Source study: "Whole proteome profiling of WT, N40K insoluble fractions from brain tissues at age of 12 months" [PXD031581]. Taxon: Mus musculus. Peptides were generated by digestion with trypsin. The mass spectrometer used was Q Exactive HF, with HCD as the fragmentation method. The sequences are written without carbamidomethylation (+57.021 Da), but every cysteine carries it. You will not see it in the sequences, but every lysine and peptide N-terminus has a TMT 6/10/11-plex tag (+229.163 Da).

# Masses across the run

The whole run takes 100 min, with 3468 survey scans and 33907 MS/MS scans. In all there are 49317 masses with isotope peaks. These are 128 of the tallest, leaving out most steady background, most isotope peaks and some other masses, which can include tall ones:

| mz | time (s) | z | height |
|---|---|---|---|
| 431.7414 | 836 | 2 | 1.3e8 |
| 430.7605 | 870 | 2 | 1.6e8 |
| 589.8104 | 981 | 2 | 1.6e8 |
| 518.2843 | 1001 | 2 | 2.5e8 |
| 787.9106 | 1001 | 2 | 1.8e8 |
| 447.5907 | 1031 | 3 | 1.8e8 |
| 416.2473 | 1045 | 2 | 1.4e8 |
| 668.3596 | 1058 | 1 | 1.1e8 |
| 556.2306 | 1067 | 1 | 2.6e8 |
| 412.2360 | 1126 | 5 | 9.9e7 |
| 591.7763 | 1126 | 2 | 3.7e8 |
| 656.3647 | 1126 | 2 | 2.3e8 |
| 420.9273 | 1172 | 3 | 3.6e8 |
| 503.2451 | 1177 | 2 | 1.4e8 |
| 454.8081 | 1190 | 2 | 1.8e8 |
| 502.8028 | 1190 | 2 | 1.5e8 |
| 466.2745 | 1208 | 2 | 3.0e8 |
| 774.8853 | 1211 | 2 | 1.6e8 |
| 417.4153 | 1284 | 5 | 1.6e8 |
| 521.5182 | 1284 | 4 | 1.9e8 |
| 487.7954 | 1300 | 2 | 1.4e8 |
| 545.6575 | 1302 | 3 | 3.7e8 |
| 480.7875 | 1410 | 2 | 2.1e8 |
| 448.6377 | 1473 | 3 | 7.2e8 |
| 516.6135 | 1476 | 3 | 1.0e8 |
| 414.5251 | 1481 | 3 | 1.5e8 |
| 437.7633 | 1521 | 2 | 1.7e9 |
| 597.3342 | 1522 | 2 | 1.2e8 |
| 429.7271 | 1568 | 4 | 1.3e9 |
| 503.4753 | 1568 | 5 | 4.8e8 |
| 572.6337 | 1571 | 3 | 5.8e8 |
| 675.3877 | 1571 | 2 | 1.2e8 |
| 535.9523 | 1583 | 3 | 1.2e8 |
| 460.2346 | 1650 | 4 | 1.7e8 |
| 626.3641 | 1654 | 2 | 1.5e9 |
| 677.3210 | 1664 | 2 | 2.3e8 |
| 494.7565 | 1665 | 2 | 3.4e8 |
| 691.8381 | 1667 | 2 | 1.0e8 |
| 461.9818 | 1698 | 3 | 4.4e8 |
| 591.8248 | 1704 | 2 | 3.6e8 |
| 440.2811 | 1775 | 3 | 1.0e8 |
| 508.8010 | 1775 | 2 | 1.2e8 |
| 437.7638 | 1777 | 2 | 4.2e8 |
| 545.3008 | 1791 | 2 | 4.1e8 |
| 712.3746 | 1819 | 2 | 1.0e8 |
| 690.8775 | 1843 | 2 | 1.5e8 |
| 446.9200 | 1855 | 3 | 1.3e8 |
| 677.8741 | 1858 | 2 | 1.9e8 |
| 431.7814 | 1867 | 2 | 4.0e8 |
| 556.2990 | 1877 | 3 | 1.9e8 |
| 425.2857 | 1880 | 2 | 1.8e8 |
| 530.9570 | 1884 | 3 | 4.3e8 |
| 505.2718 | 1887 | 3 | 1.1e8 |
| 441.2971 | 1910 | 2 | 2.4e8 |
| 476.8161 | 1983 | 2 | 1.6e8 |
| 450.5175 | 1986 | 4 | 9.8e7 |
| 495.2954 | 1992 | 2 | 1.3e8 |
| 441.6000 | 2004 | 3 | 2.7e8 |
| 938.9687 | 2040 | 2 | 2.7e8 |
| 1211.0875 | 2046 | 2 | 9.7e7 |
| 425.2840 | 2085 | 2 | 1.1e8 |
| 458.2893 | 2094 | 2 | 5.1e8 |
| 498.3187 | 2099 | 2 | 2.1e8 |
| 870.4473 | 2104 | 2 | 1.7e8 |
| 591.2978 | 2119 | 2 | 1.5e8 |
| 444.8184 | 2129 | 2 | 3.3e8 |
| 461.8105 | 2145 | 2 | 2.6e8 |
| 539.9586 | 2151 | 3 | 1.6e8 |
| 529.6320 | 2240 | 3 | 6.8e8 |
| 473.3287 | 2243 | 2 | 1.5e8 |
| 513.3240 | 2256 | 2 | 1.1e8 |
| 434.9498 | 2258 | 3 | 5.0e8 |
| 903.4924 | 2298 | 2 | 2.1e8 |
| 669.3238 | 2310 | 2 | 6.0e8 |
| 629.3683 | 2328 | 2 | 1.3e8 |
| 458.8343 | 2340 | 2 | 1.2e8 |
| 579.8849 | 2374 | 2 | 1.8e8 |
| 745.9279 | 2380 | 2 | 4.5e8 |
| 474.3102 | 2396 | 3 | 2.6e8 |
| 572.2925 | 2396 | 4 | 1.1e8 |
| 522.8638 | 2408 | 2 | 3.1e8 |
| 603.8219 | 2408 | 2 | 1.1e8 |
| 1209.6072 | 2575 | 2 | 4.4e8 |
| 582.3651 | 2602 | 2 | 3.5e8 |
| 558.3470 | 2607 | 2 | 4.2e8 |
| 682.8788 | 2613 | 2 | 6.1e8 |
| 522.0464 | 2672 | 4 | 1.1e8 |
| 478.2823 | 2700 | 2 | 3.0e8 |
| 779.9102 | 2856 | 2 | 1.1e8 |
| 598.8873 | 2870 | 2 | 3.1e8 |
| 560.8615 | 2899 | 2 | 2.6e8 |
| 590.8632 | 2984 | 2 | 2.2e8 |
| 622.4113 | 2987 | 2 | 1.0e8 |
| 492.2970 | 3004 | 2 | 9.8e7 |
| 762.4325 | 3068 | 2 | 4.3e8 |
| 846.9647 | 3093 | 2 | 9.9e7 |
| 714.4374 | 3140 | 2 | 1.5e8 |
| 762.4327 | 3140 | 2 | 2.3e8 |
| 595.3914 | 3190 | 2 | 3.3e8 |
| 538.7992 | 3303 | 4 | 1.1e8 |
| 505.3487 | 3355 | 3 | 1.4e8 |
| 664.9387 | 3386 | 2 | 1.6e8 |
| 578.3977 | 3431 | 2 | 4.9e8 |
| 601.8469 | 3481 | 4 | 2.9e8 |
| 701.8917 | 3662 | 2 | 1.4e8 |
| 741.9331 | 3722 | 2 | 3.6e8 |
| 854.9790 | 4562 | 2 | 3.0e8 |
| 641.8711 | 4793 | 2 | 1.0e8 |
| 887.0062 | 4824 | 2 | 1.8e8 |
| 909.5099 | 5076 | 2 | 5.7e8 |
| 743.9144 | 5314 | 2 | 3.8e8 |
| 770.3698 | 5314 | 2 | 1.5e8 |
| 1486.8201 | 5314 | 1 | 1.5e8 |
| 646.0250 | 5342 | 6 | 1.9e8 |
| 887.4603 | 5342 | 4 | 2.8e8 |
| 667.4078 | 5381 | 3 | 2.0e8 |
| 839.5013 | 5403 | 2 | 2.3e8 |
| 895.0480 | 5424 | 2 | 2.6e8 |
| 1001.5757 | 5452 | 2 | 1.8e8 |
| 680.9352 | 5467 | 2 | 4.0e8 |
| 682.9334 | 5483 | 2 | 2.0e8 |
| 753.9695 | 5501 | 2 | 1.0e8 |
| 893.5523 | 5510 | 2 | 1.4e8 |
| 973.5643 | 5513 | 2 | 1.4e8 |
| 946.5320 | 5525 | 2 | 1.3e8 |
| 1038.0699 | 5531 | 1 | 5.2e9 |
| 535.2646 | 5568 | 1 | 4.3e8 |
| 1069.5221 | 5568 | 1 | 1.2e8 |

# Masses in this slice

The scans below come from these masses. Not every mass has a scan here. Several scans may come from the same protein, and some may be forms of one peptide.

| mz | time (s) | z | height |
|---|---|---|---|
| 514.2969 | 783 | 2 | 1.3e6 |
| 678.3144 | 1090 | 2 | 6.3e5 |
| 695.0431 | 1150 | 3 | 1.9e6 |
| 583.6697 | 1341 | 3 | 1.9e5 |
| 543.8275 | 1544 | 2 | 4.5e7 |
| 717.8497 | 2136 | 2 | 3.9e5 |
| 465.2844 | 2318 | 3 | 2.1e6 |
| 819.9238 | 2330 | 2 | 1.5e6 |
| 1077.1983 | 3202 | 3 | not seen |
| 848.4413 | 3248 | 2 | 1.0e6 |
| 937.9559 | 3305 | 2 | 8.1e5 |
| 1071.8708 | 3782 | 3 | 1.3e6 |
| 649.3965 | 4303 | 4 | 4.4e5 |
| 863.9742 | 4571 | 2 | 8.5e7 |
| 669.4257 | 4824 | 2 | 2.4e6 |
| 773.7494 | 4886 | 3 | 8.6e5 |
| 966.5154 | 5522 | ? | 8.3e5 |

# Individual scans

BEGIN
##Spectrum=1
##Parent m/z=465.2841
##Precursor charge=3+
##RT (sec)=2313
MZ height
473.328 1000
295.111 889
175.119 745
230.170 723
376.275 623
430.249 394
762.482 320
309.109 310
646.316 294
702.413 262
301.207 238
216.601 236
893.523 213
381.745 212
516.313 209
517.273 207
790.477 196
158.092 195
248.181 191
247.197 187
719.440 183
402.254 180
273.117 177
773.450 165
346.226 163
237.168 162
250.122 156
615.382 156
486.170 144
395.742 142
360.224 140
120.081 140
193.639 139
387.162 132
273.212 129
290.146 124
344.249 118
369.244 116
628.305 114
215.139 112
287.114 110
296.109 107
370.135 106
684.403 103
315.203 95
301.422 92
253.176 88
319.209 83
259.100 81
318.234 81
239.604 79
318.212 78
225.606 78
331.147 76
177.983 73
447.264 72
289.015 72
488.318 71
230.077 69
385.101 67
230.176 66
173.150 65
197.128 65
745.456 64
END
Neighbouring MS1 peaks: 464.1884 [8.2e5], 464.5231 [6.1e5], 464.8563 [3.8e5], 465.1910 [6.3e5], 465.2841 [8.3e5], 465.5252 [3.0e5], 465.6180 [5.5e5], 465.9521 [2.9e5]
Rank 1: RFVSAMPK
P(correct): 0.99
Other possibilities: none close
Protein: GTPase-activating protein and VPS9 domain-containing protein 1 (Gapvd1, Q6PAR5)
Peak assignments: 376.275 y1; 473.328 y2; 237.168 y2 2+; 193.639 b1 2+; 719.440 b4; 360.224 b4 2+; 790.477 b5; 395.742 b5 2+; 516.313 b2-NH3; 615.382 b3-NH3; 702.413 b4-NH3; 773.450 b5-NH3; 762.482 a5; 120.081 F immonium; 230.170 whole tag

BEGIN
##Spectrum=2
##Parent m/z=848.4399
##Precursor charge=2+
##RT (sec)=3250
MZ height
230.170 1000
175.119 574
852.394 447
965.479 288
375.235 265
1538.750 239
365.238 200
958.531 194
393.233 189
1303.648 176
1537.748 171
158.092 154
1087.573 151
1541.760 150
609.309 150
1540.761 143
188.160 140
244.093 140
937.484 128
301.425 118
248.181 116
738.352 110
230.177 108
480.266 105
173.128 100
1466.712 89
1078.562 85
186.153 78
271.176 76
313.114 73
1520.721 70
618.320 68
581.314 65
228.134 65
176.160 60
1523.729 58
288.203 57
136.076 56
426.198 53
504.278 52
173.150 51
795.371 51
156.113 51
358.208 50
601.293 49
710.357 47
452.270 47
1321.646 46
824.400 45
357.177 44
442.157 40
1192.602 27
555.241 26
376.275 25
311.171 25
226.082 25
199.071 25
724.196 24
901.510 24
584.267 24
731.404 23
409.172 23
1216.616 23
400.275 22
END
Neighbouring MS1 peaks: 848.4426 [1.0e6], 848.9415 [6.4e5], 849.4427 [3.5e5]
Rank 1: YSEEGGLINESLR
P(correct): 0.99
Other possibilities: none close
Protein: Transient receptor potential cation channel subfamily M member 3 (Trpm3, J9SQF3)
Peak assignments: 175.119 y1; 288.203 y2; 375.235 y3; 504.278 y4; 618.320 y5; 731.404 y6; 901.510 y8; 958.531 y9; 1087.573 y10; 1216.616 y11; 1303.648 y12; 393.233 b1; 480.266 b2; 609.309 b3; 738.352 b4; 795.371 b5; 852.394 b6; 965.479 b7; 1078.562 b8; 1192.602 b9; 1321.646 b10; 158.092 y1-NH3; 271.176 y2-NH3; 358.208 y3-NH3; 601.293 y5-NH3; 365.238 a1; 452.270 a2; 581.314 a3; 710.357 a4; 824.400 a6; 937.484 a7; 226.082 int(NE-H2O); 228.134 int(IN); 244.093 int(NE); 357.177 int(INE); 136.076 Y immonium; 230.170 whole tag

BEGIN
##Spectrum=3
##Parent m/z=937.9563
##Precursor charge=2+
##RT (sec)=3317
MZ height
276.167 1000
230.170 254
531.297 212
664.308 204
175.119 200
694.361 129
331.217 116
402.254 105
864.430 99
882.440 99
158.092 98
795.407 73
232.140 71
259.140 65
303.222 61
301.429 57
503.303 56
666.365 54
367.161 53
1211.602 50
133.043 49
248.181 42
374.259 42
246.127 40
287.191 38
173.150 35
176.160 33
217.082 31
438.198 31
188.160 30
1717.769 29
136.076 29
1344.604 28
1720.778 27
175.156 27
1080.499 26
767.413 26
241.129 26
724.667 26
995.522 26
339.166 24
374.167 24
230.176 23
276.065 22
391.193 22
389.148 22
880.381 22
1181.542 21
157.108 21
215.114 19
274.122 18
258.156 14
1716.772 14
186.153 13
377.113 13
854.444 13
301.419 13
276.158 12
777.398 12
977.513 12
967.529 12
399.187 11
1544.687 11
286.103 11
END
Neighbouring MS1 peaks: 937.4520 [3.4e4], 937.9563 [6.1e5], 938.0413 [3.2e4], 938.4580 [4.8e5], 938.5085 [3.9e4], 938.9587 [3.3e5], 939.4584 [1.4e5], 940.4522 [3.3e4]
Rank 1: TAEYTSITDCIDTR
P(correct): 0.99
Other possibilities: none close
Protein: Transient receptor potential cation channel subfamily M member 3 (Trpm3, J9SQF3)
Peak assignments: 175.119 y1; 276.167 y2; 391.193 y3; 664.308 y5; 880.381 y7; 1080.499 y9; 1181.542 y10; 1344.604 y11; 1544.687 y13; 331.217 b1; 402.254 b2; 531.297 b3; 694.361 b4; 795.407 b5; 882.440 b6; 995.522 b7; 1211.602 b9; 157.108 y1-H2O; 158.092 y1-NH3; 258.156 y2-H2O; 259.140 y2-NH3; 374.167 y3-NH3; 777.398 b5-H2O; 864.430 b6-H2O; 977.513 b7-H2O; 303.222 a1; 374.259 a2; 503.303 a3; 666.365 a4; 767.413 a5; 854.444 a6; 967.529 a7; 217.082 int(TD); 246.127 int(CI-CO); 274.122 int(CI); 276.065 int(DC); 377.113 int(TDC); 389.148 int(DCI); 133.043 C(cam) immonium; 136.076 Y immonium; 230.170 whole tag

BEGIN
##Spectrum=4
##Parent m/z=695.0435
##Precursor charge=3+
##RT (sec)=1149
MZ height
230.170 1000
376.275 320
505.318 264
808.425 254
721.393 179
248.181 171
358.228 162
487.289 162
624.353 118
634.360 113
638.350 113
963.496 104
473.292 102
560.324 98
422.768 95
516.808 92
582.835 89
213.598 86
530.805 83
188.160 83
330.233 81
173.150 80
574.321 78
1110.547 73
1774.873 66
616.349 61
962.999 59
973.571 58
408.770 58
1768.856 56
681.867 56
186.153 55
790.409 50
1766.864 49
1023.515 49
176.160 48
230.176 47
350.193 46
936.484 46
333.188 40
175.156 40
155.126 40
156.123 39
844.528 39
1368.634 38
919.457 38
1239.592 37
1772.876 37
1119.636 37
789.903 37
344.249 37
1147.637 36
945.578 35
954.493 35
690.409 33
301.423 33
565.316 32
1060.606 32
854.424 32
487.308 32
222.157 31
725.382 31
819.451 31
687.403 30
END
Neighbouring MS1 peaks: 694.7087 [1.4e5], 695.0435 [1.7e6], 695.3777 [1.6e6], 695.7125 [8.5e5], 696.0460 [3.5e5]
Rank 1: QKEESSQSSEEK
P(correct): 0.99
Other possibilities: none close
Protein: Ankyrin-2 (Ank2, Q8C8R3)
Peak assignments: 376.275 y1; 505.318 y2; 634.360 y3; 721.393 y4; 808.425 y5; 936.484 y6; 1023.515 y7; 1110.547 y8; 1239.592 y9; 1368.634 y10; 358.228 b1; 844.528 b3; 422.768 b3 2+; 973.571 b4; 487.289 b4 2+; 1060.606 b5; 530.805 b5 2+; 1147.637 b6; 574.321 b6 2+; 638.350 b7 2+; 681.867 b8 2+; 725.382 b9 2+; 789.903 b10 2+; 854.424 b11 2+; 487.308 y2-H2O; 616.349 y3-H2O; 790.409 y5-H2O; 919.457 y6-NH3; 565.316 b6-H2O 2+; 330.233 a1; 945.578 a4; 1119.636 a6; 230.170 whole tag

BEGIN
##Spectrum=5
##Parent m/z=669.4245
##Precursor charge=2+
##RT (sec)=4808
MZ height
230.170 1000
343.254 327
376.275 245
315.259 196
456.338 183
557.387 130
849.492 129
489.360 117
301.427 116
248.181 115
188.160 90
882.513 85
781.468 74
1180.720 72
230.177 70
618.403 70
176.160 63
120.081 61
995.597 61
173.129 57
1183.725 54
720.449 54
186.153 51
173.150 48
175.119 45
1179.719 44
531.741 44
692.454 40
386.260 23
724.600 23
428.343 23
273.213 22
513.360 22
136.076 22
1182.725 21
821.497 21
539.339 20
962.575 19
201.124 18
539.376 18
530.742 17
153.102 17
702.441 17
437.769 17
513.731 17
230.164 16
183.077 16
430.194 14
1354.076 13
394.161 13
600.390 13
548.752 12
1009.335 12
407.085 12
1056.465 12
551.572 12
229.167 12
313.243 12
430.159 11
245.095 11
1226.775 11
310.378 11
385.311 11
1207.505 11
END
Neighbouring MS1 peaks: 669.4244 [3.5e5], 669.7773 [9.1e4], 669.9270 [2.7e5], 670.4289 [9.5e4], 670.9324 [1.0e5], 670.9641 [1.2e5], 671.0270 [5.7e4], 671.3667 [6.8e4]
Rank 1: LLTYELK
P(correct): 0.99
Other possibilities: none close
Protein: Transient receptor potential cation channel subfamily M member 3 (Trpm3, J9SQF3) (or a close relative)
Peak assignments: 376.275 y1; 489.360 y2; 618.403 y3; 781.468 y4; 882.513 y5; 995.597 y6; 343.254 b1; 456.338 b2; 557.387 b3; 720.449 b4; 849.492 b5; 962.575 b6; 600.390 y3-H2O; 539.376 b3-H2O; 702.441 b4-H2O; 315.259 a1; 428.343 a2; 692.454 a4; 821.497 a5; 394.161 int(TYE); 136.076 Y immonium; 230.170 whole tag

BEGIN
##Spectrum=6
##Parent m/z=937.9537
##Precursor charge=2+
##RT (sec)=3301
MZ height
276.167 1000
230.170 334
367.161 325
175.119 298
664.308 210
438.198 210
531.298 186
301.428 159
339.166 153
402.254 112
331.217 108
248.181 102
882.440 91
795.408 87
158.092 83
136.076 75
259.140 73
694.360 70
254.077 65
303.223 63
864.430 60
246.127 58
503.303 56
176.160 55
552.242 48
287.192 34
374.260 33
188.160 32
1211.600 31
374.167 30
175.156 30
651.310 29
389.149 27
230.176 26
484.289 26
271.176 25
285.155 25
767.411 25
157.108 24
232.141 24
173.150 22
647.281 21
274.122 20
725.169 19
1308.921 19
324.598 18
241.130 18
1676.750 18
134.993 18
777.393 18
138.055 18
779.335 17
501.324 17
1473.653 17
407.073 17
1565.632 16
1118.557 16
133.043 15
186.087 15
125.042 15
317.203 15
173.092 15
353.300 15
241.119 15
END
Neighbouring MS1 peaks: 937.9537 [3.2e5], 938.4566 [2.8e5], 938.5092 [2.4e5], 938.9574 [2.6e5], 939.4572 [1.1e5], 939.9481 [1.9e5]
Same precursor as scan 3 and at about the same time. Recurring here: scan 3's b3, b4, b5, b6, b9, y1, y2 and y5.
Rank 1: TAEYTSITDCIDTR
P(correct): 0.99
Other possibilities: none close
Protein: Transient receptor potential cation channel subfamily M member 3 (Trpm3, J9SQF3)
Peak assignments: 175.119 y1; 276.167 y2; 664.308 y5; 779.335 y6; 1473.653 y12; 331.217 b1; 402.254 b2; 531.298 b3; 694.360 b4; 795.408 b5; 882.440 b6; 1211.600 b9; 157.108 y1-H2O; 158.092 y1-NH3; 259.140 y2-NH3; 374.167 y3-NH3; 647.281 y5-NH3; 777.393 b5-H2O; 864.430 b6-H2O; 303.223 a1; 374.260 a2; 503.303 a3; 767.411 a5; 246.127 int(CI-CO); 274.122 int(CI); 389.149 int(DCI); 133.043 C(cam) immonium; 136.076 Y immonium; 230.170 whole tag

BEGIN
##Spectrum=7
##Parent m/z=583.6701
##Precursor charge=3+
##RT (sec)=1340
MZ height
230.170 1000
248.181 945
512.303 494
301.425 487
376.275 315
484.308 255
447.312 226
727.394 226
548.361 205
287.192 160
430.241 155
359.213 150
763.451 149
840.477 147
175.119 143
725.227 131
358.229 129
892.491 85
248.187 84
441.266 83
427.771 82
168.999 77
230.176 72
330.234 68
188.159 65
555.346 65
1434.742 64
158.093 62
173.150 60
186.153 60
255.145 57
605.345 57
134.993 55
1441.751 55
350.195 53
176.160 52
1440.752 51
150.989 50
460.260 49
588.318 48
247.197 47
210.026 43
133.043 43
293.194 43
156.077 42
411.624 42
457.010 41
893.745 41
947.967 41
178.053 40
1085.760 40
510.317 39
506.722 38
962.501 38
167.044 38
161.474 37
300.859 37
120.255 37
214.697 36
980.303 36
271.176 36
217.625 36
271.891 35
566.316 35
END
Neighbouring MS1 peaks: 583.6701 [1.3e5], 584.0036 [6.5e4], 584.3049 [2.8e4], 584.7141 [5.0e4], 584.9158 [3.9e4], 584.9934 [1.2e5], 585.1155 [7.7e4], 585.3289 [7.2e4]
Rank 1: ETQRIESQTAK
P(correct): 0.99
Other possibilities: none close
Protein: Ankyrin-2 (Ank2, Q8C8R3)
Peak assignments: 376.275 y1; 447.312 y2; 548.361 y3; 763.451 y5; 892.491 y6; 359.213 b1; 460.260 b2; 588.318 b3; 727.394 b4-NH3; 840.477 b5-NH3; 230.170 whole tag

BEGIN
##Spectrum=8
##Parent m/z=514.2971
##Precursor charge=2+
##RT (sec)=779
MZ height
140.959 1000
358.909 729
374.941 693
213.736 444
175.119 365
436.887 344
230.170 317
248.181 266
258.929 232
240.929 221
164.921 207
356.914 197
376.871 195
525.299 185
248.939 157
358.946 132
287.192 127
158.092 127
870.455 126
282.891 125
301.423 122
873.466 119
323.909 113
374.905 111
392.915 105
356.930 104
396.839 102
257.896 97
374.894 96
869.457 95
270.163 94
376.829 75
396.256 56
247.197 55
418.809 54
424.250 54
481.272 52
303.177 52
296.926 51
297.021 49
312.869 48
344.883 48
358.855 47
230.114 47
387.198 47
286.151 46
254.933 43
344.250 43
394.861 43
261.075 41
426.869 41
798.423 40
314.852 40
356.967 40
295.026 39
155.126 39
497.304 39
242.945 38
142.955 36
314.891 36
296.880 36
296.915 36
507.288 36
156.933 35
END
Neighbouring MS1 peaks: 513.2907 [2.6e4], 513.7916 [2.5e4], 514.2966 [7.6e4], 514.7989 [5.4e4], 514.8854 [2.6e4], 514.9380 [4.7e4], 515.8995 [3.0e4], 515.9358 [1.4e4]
Rank 1: GHTVTQR
P(correct): 0.90
Other possibilities: none close
Protein: Ankyrin-2 (Ank2, Q8C8R3)
Peak assignments: 175.119 y1; 303.177 y2; 287.192 b1; 424.250 b2; 525.299 b3; 158.092 y1-NH3; 286.151 y2-NH3; 387.198 y3-NH3; 507.288 b3-H2O; 396.256 a2; 497.304 a3; 230.170 whole tag

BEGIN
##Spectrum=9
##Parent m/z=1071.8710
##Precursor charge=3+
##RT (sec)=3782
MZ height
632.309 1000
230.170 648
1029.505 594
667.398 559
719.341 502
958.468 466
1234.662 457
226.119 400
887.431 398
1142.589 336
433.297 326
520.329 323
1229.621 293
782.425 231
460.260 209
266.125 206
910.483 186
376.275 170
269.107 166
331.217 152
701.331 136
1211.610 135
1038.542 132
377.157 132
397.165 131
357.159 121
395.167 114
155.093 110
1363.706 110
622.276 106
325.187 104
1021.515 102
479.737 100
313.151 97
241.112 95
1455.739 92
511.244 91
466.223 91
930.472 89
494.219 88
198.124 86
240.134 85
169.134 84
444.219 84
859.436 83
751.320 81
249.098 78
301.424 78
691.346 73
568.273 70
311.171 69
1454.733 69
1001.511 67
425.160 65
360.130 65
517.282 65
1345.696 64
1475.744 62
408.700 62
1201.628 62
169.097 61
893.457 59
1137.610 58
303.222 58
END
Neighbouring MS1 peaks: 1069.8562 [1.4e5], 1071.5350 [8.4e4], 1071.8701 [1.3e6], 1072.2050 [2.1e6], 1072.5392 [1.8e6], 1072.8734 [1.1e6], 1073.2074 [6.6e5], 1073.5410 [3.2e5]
Rank 1: TEGDSPAAALSPQMHQEPVQQDFSGK
P(correct): 0.99
Other possibilities: none close
Protein: Ankyrin-2 (Ank2, Q8C8R3)
Peak assignments: 376.275 y1; 433.297 y2; 520.329 y3; 667.398 y4; 782.425 y5; 910.483 y6; 1038.542 y7; 1137.610 y8; 1234.662 y9; 1363.706 y10; 331.217 b1; 460.260 b2; 517.282 b3; 632.309 b4; 719.341 b5; 887.431 b7; 958.468 b8; 1029.505 b9; 1142.589 b10; 1229.621 b11; 1454.733 b13; 893.457 y6-NH3; 1021.515 y7-NH3; 1345.696 y10-H2O; 701.331 b5-H2O; 1211.610 b11-H2O; 303.222 a1; 691.346 a5; 859.436 a7; 930.472 a8; 1001.511 a9; 1201.628 a11; 169.097 int(PA); 198.124 int(PQ-CO); 226.119 int(PQ); 240.134 int(PAA); 241.112 int(MH-CO); 266.125 int(HQ); 269.107 int(MH); 311.171 int(PAAA); 313.151 int(SPQ); 325.187 int(PVQ); 357.159 int(PQM); 377.157 int(HQE-H2O); 395.167 int(HQE); 397.165 int(QMH); 494.219 int(PQMH); 568.273 int(PVQQD); 622.276 int(PQMHQ); 751.320 int(PQMHQE); 230.170 whole tag; 1455.739 b13 isotope

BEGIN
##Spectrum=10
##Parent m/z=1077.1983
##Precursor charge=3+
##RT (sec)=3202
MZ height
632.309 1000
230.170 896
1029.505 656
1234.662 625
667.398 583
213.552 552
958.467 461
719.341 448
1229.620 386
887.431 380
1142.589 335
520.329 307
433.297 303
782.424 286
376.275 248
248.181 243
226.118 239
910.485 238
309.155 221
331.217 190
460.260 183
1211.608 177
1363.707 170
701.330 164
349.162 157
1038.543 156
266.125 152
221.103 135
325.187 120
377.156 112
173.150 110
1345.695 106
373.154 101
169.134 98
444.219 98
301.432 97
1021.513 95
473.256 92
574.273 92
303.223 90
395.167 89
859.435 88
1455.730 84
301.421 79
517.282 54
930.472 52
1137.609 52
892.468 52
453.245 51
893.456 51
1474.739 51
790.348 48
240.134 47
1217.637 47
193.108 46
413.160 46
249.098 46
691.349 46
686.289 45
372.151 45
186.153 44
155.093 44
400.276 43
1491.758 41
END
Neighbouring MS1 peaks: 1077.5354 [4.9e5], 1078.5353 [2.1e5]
Relative to scan 9, this peptide measures about 15.98 Da heavier. The peaks in common include that scan's y3, y4, y5, y6, y7, y8, y9 and y10.
Rank 1: TEGDSPAAALSPQM[Oxidation]HQEPVQQDFSGK
P(correct): 0.99
Other possibilities: none close
Protein: Ankyrin-2 (Ank2, Q8C8R3)
Peak assignments: 376.275 y1; 433.297 y2; 520.329 y3; 667.398 y4; 782.424 y5; 910.485 y6; 1038.543 y7; 1137.609 y8; 1234.662 y9; 1363.707 y10; 1491.758 y11; 331.217 b1; 460.260 b2; 517.282 b3; 632.309 b4; 719.341 b5; 887.431 b7; 958.467 b8; 1029.505 b9; 1142.589 b10; 1229.620 b11; 892.468 y6-H2O; 893.456 y6-NH3; 1021.513 y7-NH3; 1217.637 y9-NH3; 1345.695 y10-H2O; 1474.739 y11-NH3; 701.330 b5-H2O; 1211.608 b11-H2O; 303.223 a1; 691.349 a5; 859.435 a7; 930.472 a8; 226.118 int(PQ); 240.134 int(PAA); 266.125 int(HQ); 325.187 int(PVQ); 372.151 int(QQD); 373.154 int(PQM[Oxidation]); 377.156 int(HQE-H2O); 395.167 int(HQE); 413.160 int(QM[Oxidation]H); 453.245 int(PVQQ); 230.170 whole tag

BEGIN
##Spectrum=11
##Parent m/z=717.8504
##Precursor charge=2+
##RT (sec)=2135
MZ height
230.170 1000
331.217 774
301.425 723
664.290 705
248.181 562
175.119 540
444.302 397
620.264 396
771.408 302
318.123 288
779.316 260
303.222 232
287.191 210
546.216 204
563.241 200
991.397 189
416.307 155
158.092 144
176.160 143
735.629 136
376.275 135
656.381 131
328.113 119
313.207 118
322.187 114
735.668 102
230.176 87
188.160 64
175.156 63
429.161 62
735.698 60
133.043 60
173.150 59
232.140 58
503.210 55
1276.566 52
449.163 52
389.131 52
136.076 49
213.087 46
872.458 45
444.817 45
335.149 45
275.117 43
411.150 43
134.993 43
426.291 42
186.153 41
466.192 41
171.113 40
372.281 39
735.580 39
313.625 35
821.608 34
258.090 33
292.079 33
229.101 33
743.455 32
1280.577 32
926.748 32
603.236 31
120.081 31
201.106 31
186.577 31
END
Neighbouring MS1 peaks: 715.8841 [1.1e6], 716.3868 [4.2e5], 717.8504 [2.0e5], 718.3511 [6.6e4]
Rank 1: TIPDDTPMCR
P(correct): 0.99
Other possibilities: none close
Protein: Rapamycin-insensitive companion of mTOR (Rictor, Q6QI06)
Peak assignments: 175.119 y1; 335.149 y2; 466.192 y3; 563.241 y4; 664.290 y5; 779.316 y6; 991.397 y8; 331.217 b1; 444.302 b2; 656.381 b4; 771.408 b5; 872.458 b6; 158.092 y1-NH3; 318.123 y2-NH3; 449.163 y3-NH3; 546.216 y4-NH3; 426.291 b2-H2O; 303.222 a1; 416.307 a2; 201.106 int(PM-CO); 213.087 int(PD); 229.101 int(PM); 292.079 int(MC); 328.113 int(PDD); 389.131 int(PMC); 429.161 int(PDDT); 133.043 C(cam) immonium; 230.170 whole tag

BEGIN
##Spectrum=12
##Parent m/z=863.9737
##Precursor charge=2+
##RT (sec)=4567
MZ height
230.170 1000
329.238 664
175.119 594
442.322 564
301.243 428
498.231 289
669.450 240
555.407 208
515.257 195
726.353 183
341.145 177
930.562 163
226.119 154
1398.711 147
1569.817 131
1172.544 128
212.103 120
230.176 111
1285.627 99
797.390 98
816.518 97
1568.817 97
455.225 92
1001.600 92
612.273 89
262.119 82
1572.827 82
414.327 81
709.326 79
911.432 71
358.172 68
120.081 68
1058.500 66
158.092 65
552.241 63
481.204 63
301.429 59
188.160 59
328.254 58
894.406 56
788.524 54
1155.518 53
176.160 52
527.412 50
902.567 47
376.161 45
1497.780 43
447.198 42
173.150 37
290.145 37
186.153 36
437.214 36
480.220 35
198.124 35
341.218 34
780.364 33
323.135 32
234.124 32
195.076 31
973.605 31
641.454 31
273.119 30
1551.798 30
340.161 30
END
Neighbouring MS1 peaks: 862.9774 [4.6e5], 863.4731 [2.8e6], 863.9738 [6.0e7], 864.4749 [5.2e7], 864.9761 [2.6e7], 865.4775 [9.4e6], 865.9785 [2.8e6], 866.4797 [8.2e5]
Rank 1: VLINFNAPNPQDR
P(correct): 0.99
Other possibilities: none close
Protein: IQ motif and SEC7 domain-containing protein 1 (Iqsec1, Q8R0S2)
Peak assignments: 175.119 y1; 290.145 y2; 515.257 y4; 726.353 y6; 797.390 y7; 911.432 y8; 1058.500 y9; 1172.544 y10; 1285.627 y11; 1398.711 y12; 329.238 b1; 442.322 b2; 555.407 b3; 669.450 b4; 816.518 b5; 930.562 b6; 1001.600 b7; 158.092 y1-NH3; 273.119 y2-NH3; 498.231 y4-NH3; 612.273 y5-NH3; 709.326 y6-NH3; 780.364 y7-NH3; 894.406 y8-NH3; 1155.518 y10-NH3; 301.243 a1; 414.327 a2; 527.412 a3; 641.454 a4; 788.524 a5; 902.567 a6; 973.605 a7; 198.124 int(PQ-CO); 212.103 int(PN); 226.119 int(PQ); 234.124 int(NF-CO); 262.119 int(NF); 340.161 int(NPQ); 341.145 int(PQD); 341.218 int(LIN); 376.161 int(NFN); 437.214 int(PNPQ); 447.198 int(NFNA); 552.241 int(PNPQD); 120.081 F immonium; 230.170 whole tag

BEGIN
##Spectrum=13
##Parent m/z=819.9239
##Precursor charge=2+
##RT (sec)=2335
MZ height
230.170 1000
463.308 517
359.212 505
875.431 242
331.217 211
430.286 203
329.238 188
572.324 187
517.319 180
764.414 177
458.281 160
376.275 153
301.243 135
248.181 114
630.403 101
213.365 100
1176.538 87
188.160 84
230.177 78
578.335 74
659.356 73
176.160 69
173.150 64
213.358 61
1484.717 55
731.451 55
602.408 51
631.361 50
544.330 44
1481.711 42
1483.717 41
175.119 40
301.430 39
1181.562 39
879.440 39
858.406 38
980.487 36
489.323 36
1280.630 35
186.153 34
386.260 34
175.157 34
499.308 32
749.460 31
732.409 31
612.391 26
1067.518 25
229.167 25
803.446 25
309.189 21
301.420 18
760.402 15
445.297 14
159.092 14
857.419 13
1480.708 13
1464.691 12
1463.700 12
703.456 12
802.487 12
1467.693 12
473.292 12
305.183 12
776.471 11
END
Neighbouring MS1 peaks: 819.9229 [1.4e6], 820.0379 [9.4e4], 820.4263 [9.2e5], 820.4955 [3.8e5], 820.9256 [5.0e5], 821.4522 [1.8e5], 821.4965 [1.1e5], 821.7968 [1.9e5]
Rank 1: EVNSTDWDSK
P(correct): 0.99
Other possibilities: none close
Protein: Charged multivesicular body protein 7 (Chmp7, Q8R1T1)
Peak assignments: 376.275 y1; 463.308 y2; 578.335 y3; 764.414 y4; 879.440 y5; 980.487 y6; 1067.518 y7; 1181.562 y8; 1280.630 y9; 359.212 b1; 458.281 b2; 572.324 b3; 659.356 b4; 760.402 b5; 875.431 b6; 1176.538 b8; 445.297 y2-H2O; 857.419 b6-H2O; 858.406 b6-NH3; 331.217 a1; 430.286 a2; 544.330 a3; 631.361 a4; 732.409 a5; 159.092 W immonium; 230.170 whole tag

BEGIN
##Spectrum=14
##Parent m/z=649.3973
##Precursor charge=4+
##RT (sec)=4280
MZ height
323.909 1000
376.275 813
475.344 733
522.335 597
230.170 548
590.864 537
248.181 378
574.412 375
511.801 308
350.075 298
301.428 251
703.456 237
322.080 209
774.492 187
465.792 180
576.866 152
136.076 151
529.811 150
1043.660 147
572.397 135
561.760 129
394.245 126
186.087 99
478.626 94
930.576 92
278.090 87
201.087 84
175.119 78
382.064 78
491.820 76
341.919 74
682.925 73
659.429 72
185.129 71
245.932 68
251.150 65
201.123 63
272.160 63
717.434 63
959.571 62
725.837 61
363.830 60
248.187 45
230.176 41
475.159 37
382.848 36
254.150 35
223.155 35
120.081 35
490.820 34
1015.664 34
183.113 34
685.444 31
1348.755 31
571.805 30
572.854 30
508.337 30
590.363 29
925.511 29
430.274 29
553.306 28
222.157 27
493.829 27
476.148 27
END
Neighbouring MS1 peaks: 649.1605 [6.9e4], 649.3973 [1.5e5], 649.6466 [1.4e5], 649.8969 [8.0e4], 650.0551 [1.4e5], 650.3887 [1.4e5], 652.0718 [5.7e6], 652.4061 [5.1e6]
Rank 1: KGNTALHIASLAGQAEVVK
P(correct): 0.99
Other possibilities: none close
Protein: Ankyrin-2 (Ank2, Q8C8R3) (or a close relative)
Peak assignments: 376.275 y1; 475.344 y2; 574.412 y3; 703.456 y4; 774.492 y5; 959.571 y7; 430.274 b4 2+; 930.576 b5; 465.792 b5 2+; 1043.660 b6; 522.335 b6 2+; 590.864 b7 2+; 394.245 b7 3+; 682.925 b9 2+; 685.444 y4-H2O; 717.434 b10-H2O 2+; 1015.664 a6; 183.113 int(SL-H2O); 185.129 int(AL); 186.087 int(GQ); 201.087 int(AE); 201.123 int(SL); 223.155 int(LH-CO); 251.150 int(LH); 254.150 int(IAS-H2O); 272.160 int(IAS); 230.170 whole tag

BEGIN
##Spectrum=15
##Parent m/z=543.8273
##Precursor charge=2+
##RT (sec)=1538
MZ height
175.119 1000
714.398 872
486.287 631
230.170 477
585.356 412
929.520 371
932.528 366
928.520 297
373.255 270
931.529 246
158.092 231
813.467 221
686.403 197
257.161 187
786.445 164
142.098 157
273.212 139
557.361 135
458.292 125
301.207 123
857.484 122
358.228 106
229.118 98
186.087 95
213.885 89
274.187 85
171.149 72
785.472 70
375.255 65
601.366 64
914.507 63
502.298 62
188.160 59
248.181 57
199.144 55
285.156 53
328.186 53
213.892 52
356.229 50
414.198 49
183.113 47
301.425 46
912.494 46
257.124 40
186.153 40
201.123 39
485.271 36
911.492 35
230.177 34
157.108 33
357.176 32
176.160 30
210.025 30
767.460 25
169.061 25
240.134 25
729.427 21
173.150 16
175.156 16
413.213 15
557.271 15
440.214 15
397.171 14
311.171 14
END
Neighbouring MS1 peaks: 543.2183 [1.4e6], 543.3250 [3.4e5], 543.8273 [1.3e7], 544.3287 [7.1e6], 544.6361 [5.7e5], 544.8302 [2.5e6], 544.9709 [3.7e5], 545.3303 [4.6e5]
Rank 1: AGQVEVVR
P(correct): 0.99
Other possibilities: none close
Protein: Ankyrin-2 (Ank2, Q8C8R3)
Peak assignments: 175.119 y1; 274.187 y2; 373.255 y3; 502.298 y4; 601.366 y5; 729.427 y6; 786.445 y7; 301.207 b1; 358.228 b2; 486.287 b3; 585.356 b4; 714.398 b5; 813.467 b6; 157.108 y1-H2O; 158.092 y1-NH3; 257.161 y2-NH3; 356.229 y3-NH3; 485.271 y4-NH3; 273.212 a1; 458.292 a3; 557.361 a4; 686.403 a5; 785.472 a6; 171.149 int(VV-CO); 186.087 int(GQ); 199.144 int(VV); 201.123 int(VE-CO); 229.118 int(VE); 285.156 int(GQV); 328.186 int(VEV); 357.176 int(QVE); 414.198 int(GQVE); 230.170 whole tag

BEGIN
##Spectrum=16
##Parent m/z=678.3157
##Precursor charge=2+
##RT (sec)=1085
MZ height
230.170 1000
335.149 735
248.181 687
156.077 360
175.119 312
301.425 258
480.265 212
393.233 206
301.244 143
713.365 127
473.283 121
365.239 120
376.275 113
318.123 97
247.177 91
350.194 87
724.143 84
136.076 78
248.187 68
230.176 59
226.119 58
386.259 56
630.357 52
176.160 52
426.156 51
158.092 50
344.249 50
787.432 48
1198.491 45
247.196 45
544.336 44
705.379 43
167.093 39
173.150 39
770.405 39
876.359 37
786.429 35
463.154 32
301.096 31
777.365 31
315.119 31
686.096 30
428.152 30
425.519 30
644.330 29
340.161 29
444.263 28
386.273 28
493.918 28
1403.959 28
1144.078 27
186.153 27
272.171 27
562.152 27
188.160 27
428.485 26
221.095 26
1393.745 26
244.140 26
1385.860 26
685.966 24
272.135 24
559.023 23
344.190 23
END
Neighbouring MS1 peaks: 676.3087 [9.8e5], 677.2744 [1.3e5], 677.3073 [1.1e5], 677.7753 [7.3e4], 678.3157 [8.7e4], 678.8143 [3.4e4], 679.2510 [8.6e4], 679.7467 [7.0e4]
Rank 1: YSPQNSDCR
P(correct): 0.98
Other possibilities: none close
Protein: Caspase recruitment domain-containing protein 19 (Card19, Q9D1I2)
Peak assignments: 175.119 y1; 335.149 y2; 876.359 y7; 393.233 b1; 480.265 b2; 705.379 b4; 158.092 y1-NH3; 318.123 y2-NH3; 365.239 a1; 340.161 int(PQN); 136.076 Y immonium; 230.170 whole tag

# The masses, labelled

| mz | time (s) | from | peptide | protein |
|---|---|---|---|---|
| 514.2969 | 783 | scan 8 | GHTVTQR | Ank2 |
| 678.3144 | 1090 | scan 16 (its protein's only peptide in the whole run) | YSPQNSDCR | Card19 (rests on one peptide) |
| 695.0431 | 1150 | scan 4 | QKEESSQSSEEK | Ank2 |
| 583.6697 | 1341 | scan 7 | ETQRIESQTAK | Ank2 |
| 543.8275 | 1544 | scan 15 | AGQVEVVR | Ank2 |
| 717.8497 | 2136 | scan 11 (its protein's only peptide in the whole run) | TIPDDTPMCR | Rictor (rests on one peptide) |
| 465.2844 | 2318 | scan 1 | RFVSAMPK | Gapvd1 |
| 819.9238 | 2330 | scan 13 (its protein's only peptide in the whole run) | EVNSTDWDSK | Chmp7 (rests on one peptide) |
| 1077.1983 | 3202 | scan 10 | TEGDSPAAALSPQM[Oxidation]HQEPVQQDFSGK | Ank2 |
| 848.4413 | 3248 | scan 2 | YSEEGGLINESLR | Trpm3 |
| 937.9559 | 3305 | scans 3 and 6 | TAEYTSITDCIDTR | Trpm3 |
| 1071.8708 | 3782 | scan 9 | TEGDSPAAALSPQMHQEPVQQDFSGK | Ank2 |
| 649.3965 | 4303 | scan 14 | KGNTALHIASLAGQAEVVK | Ank2 (or a close relative) |
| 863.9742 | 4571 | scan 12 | VLINFNAPNPQDR | Iqsec1 |
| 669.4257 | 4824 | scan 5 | LLTYELK | Trpm3 (or a close relative) |
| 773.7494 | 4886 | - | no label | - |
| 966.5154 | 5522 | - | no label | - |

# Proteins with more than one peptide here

- Scans 2, 3, 5 and 6: 3 peptides of Transient receptor potential cation channel subfamily M member 3 (Trpm3, J9SQF3). These scans cover residues 403-415, 747-753 and 1566-1579 of its 1732 residues. 1 of the peptides could also come from a close relative.
- Scans 4, 7, 8, 9, 10, 14 and 15: 6 peptides of Ankyrin-2 (Ank2, Q8C8R3). These scans cover residues 96-114, 474-481, 1681-1692, 1994-2000, 2006-2016 and 3682-3707 of its 3898 residues. 1 of the peptides could also come from a close relative.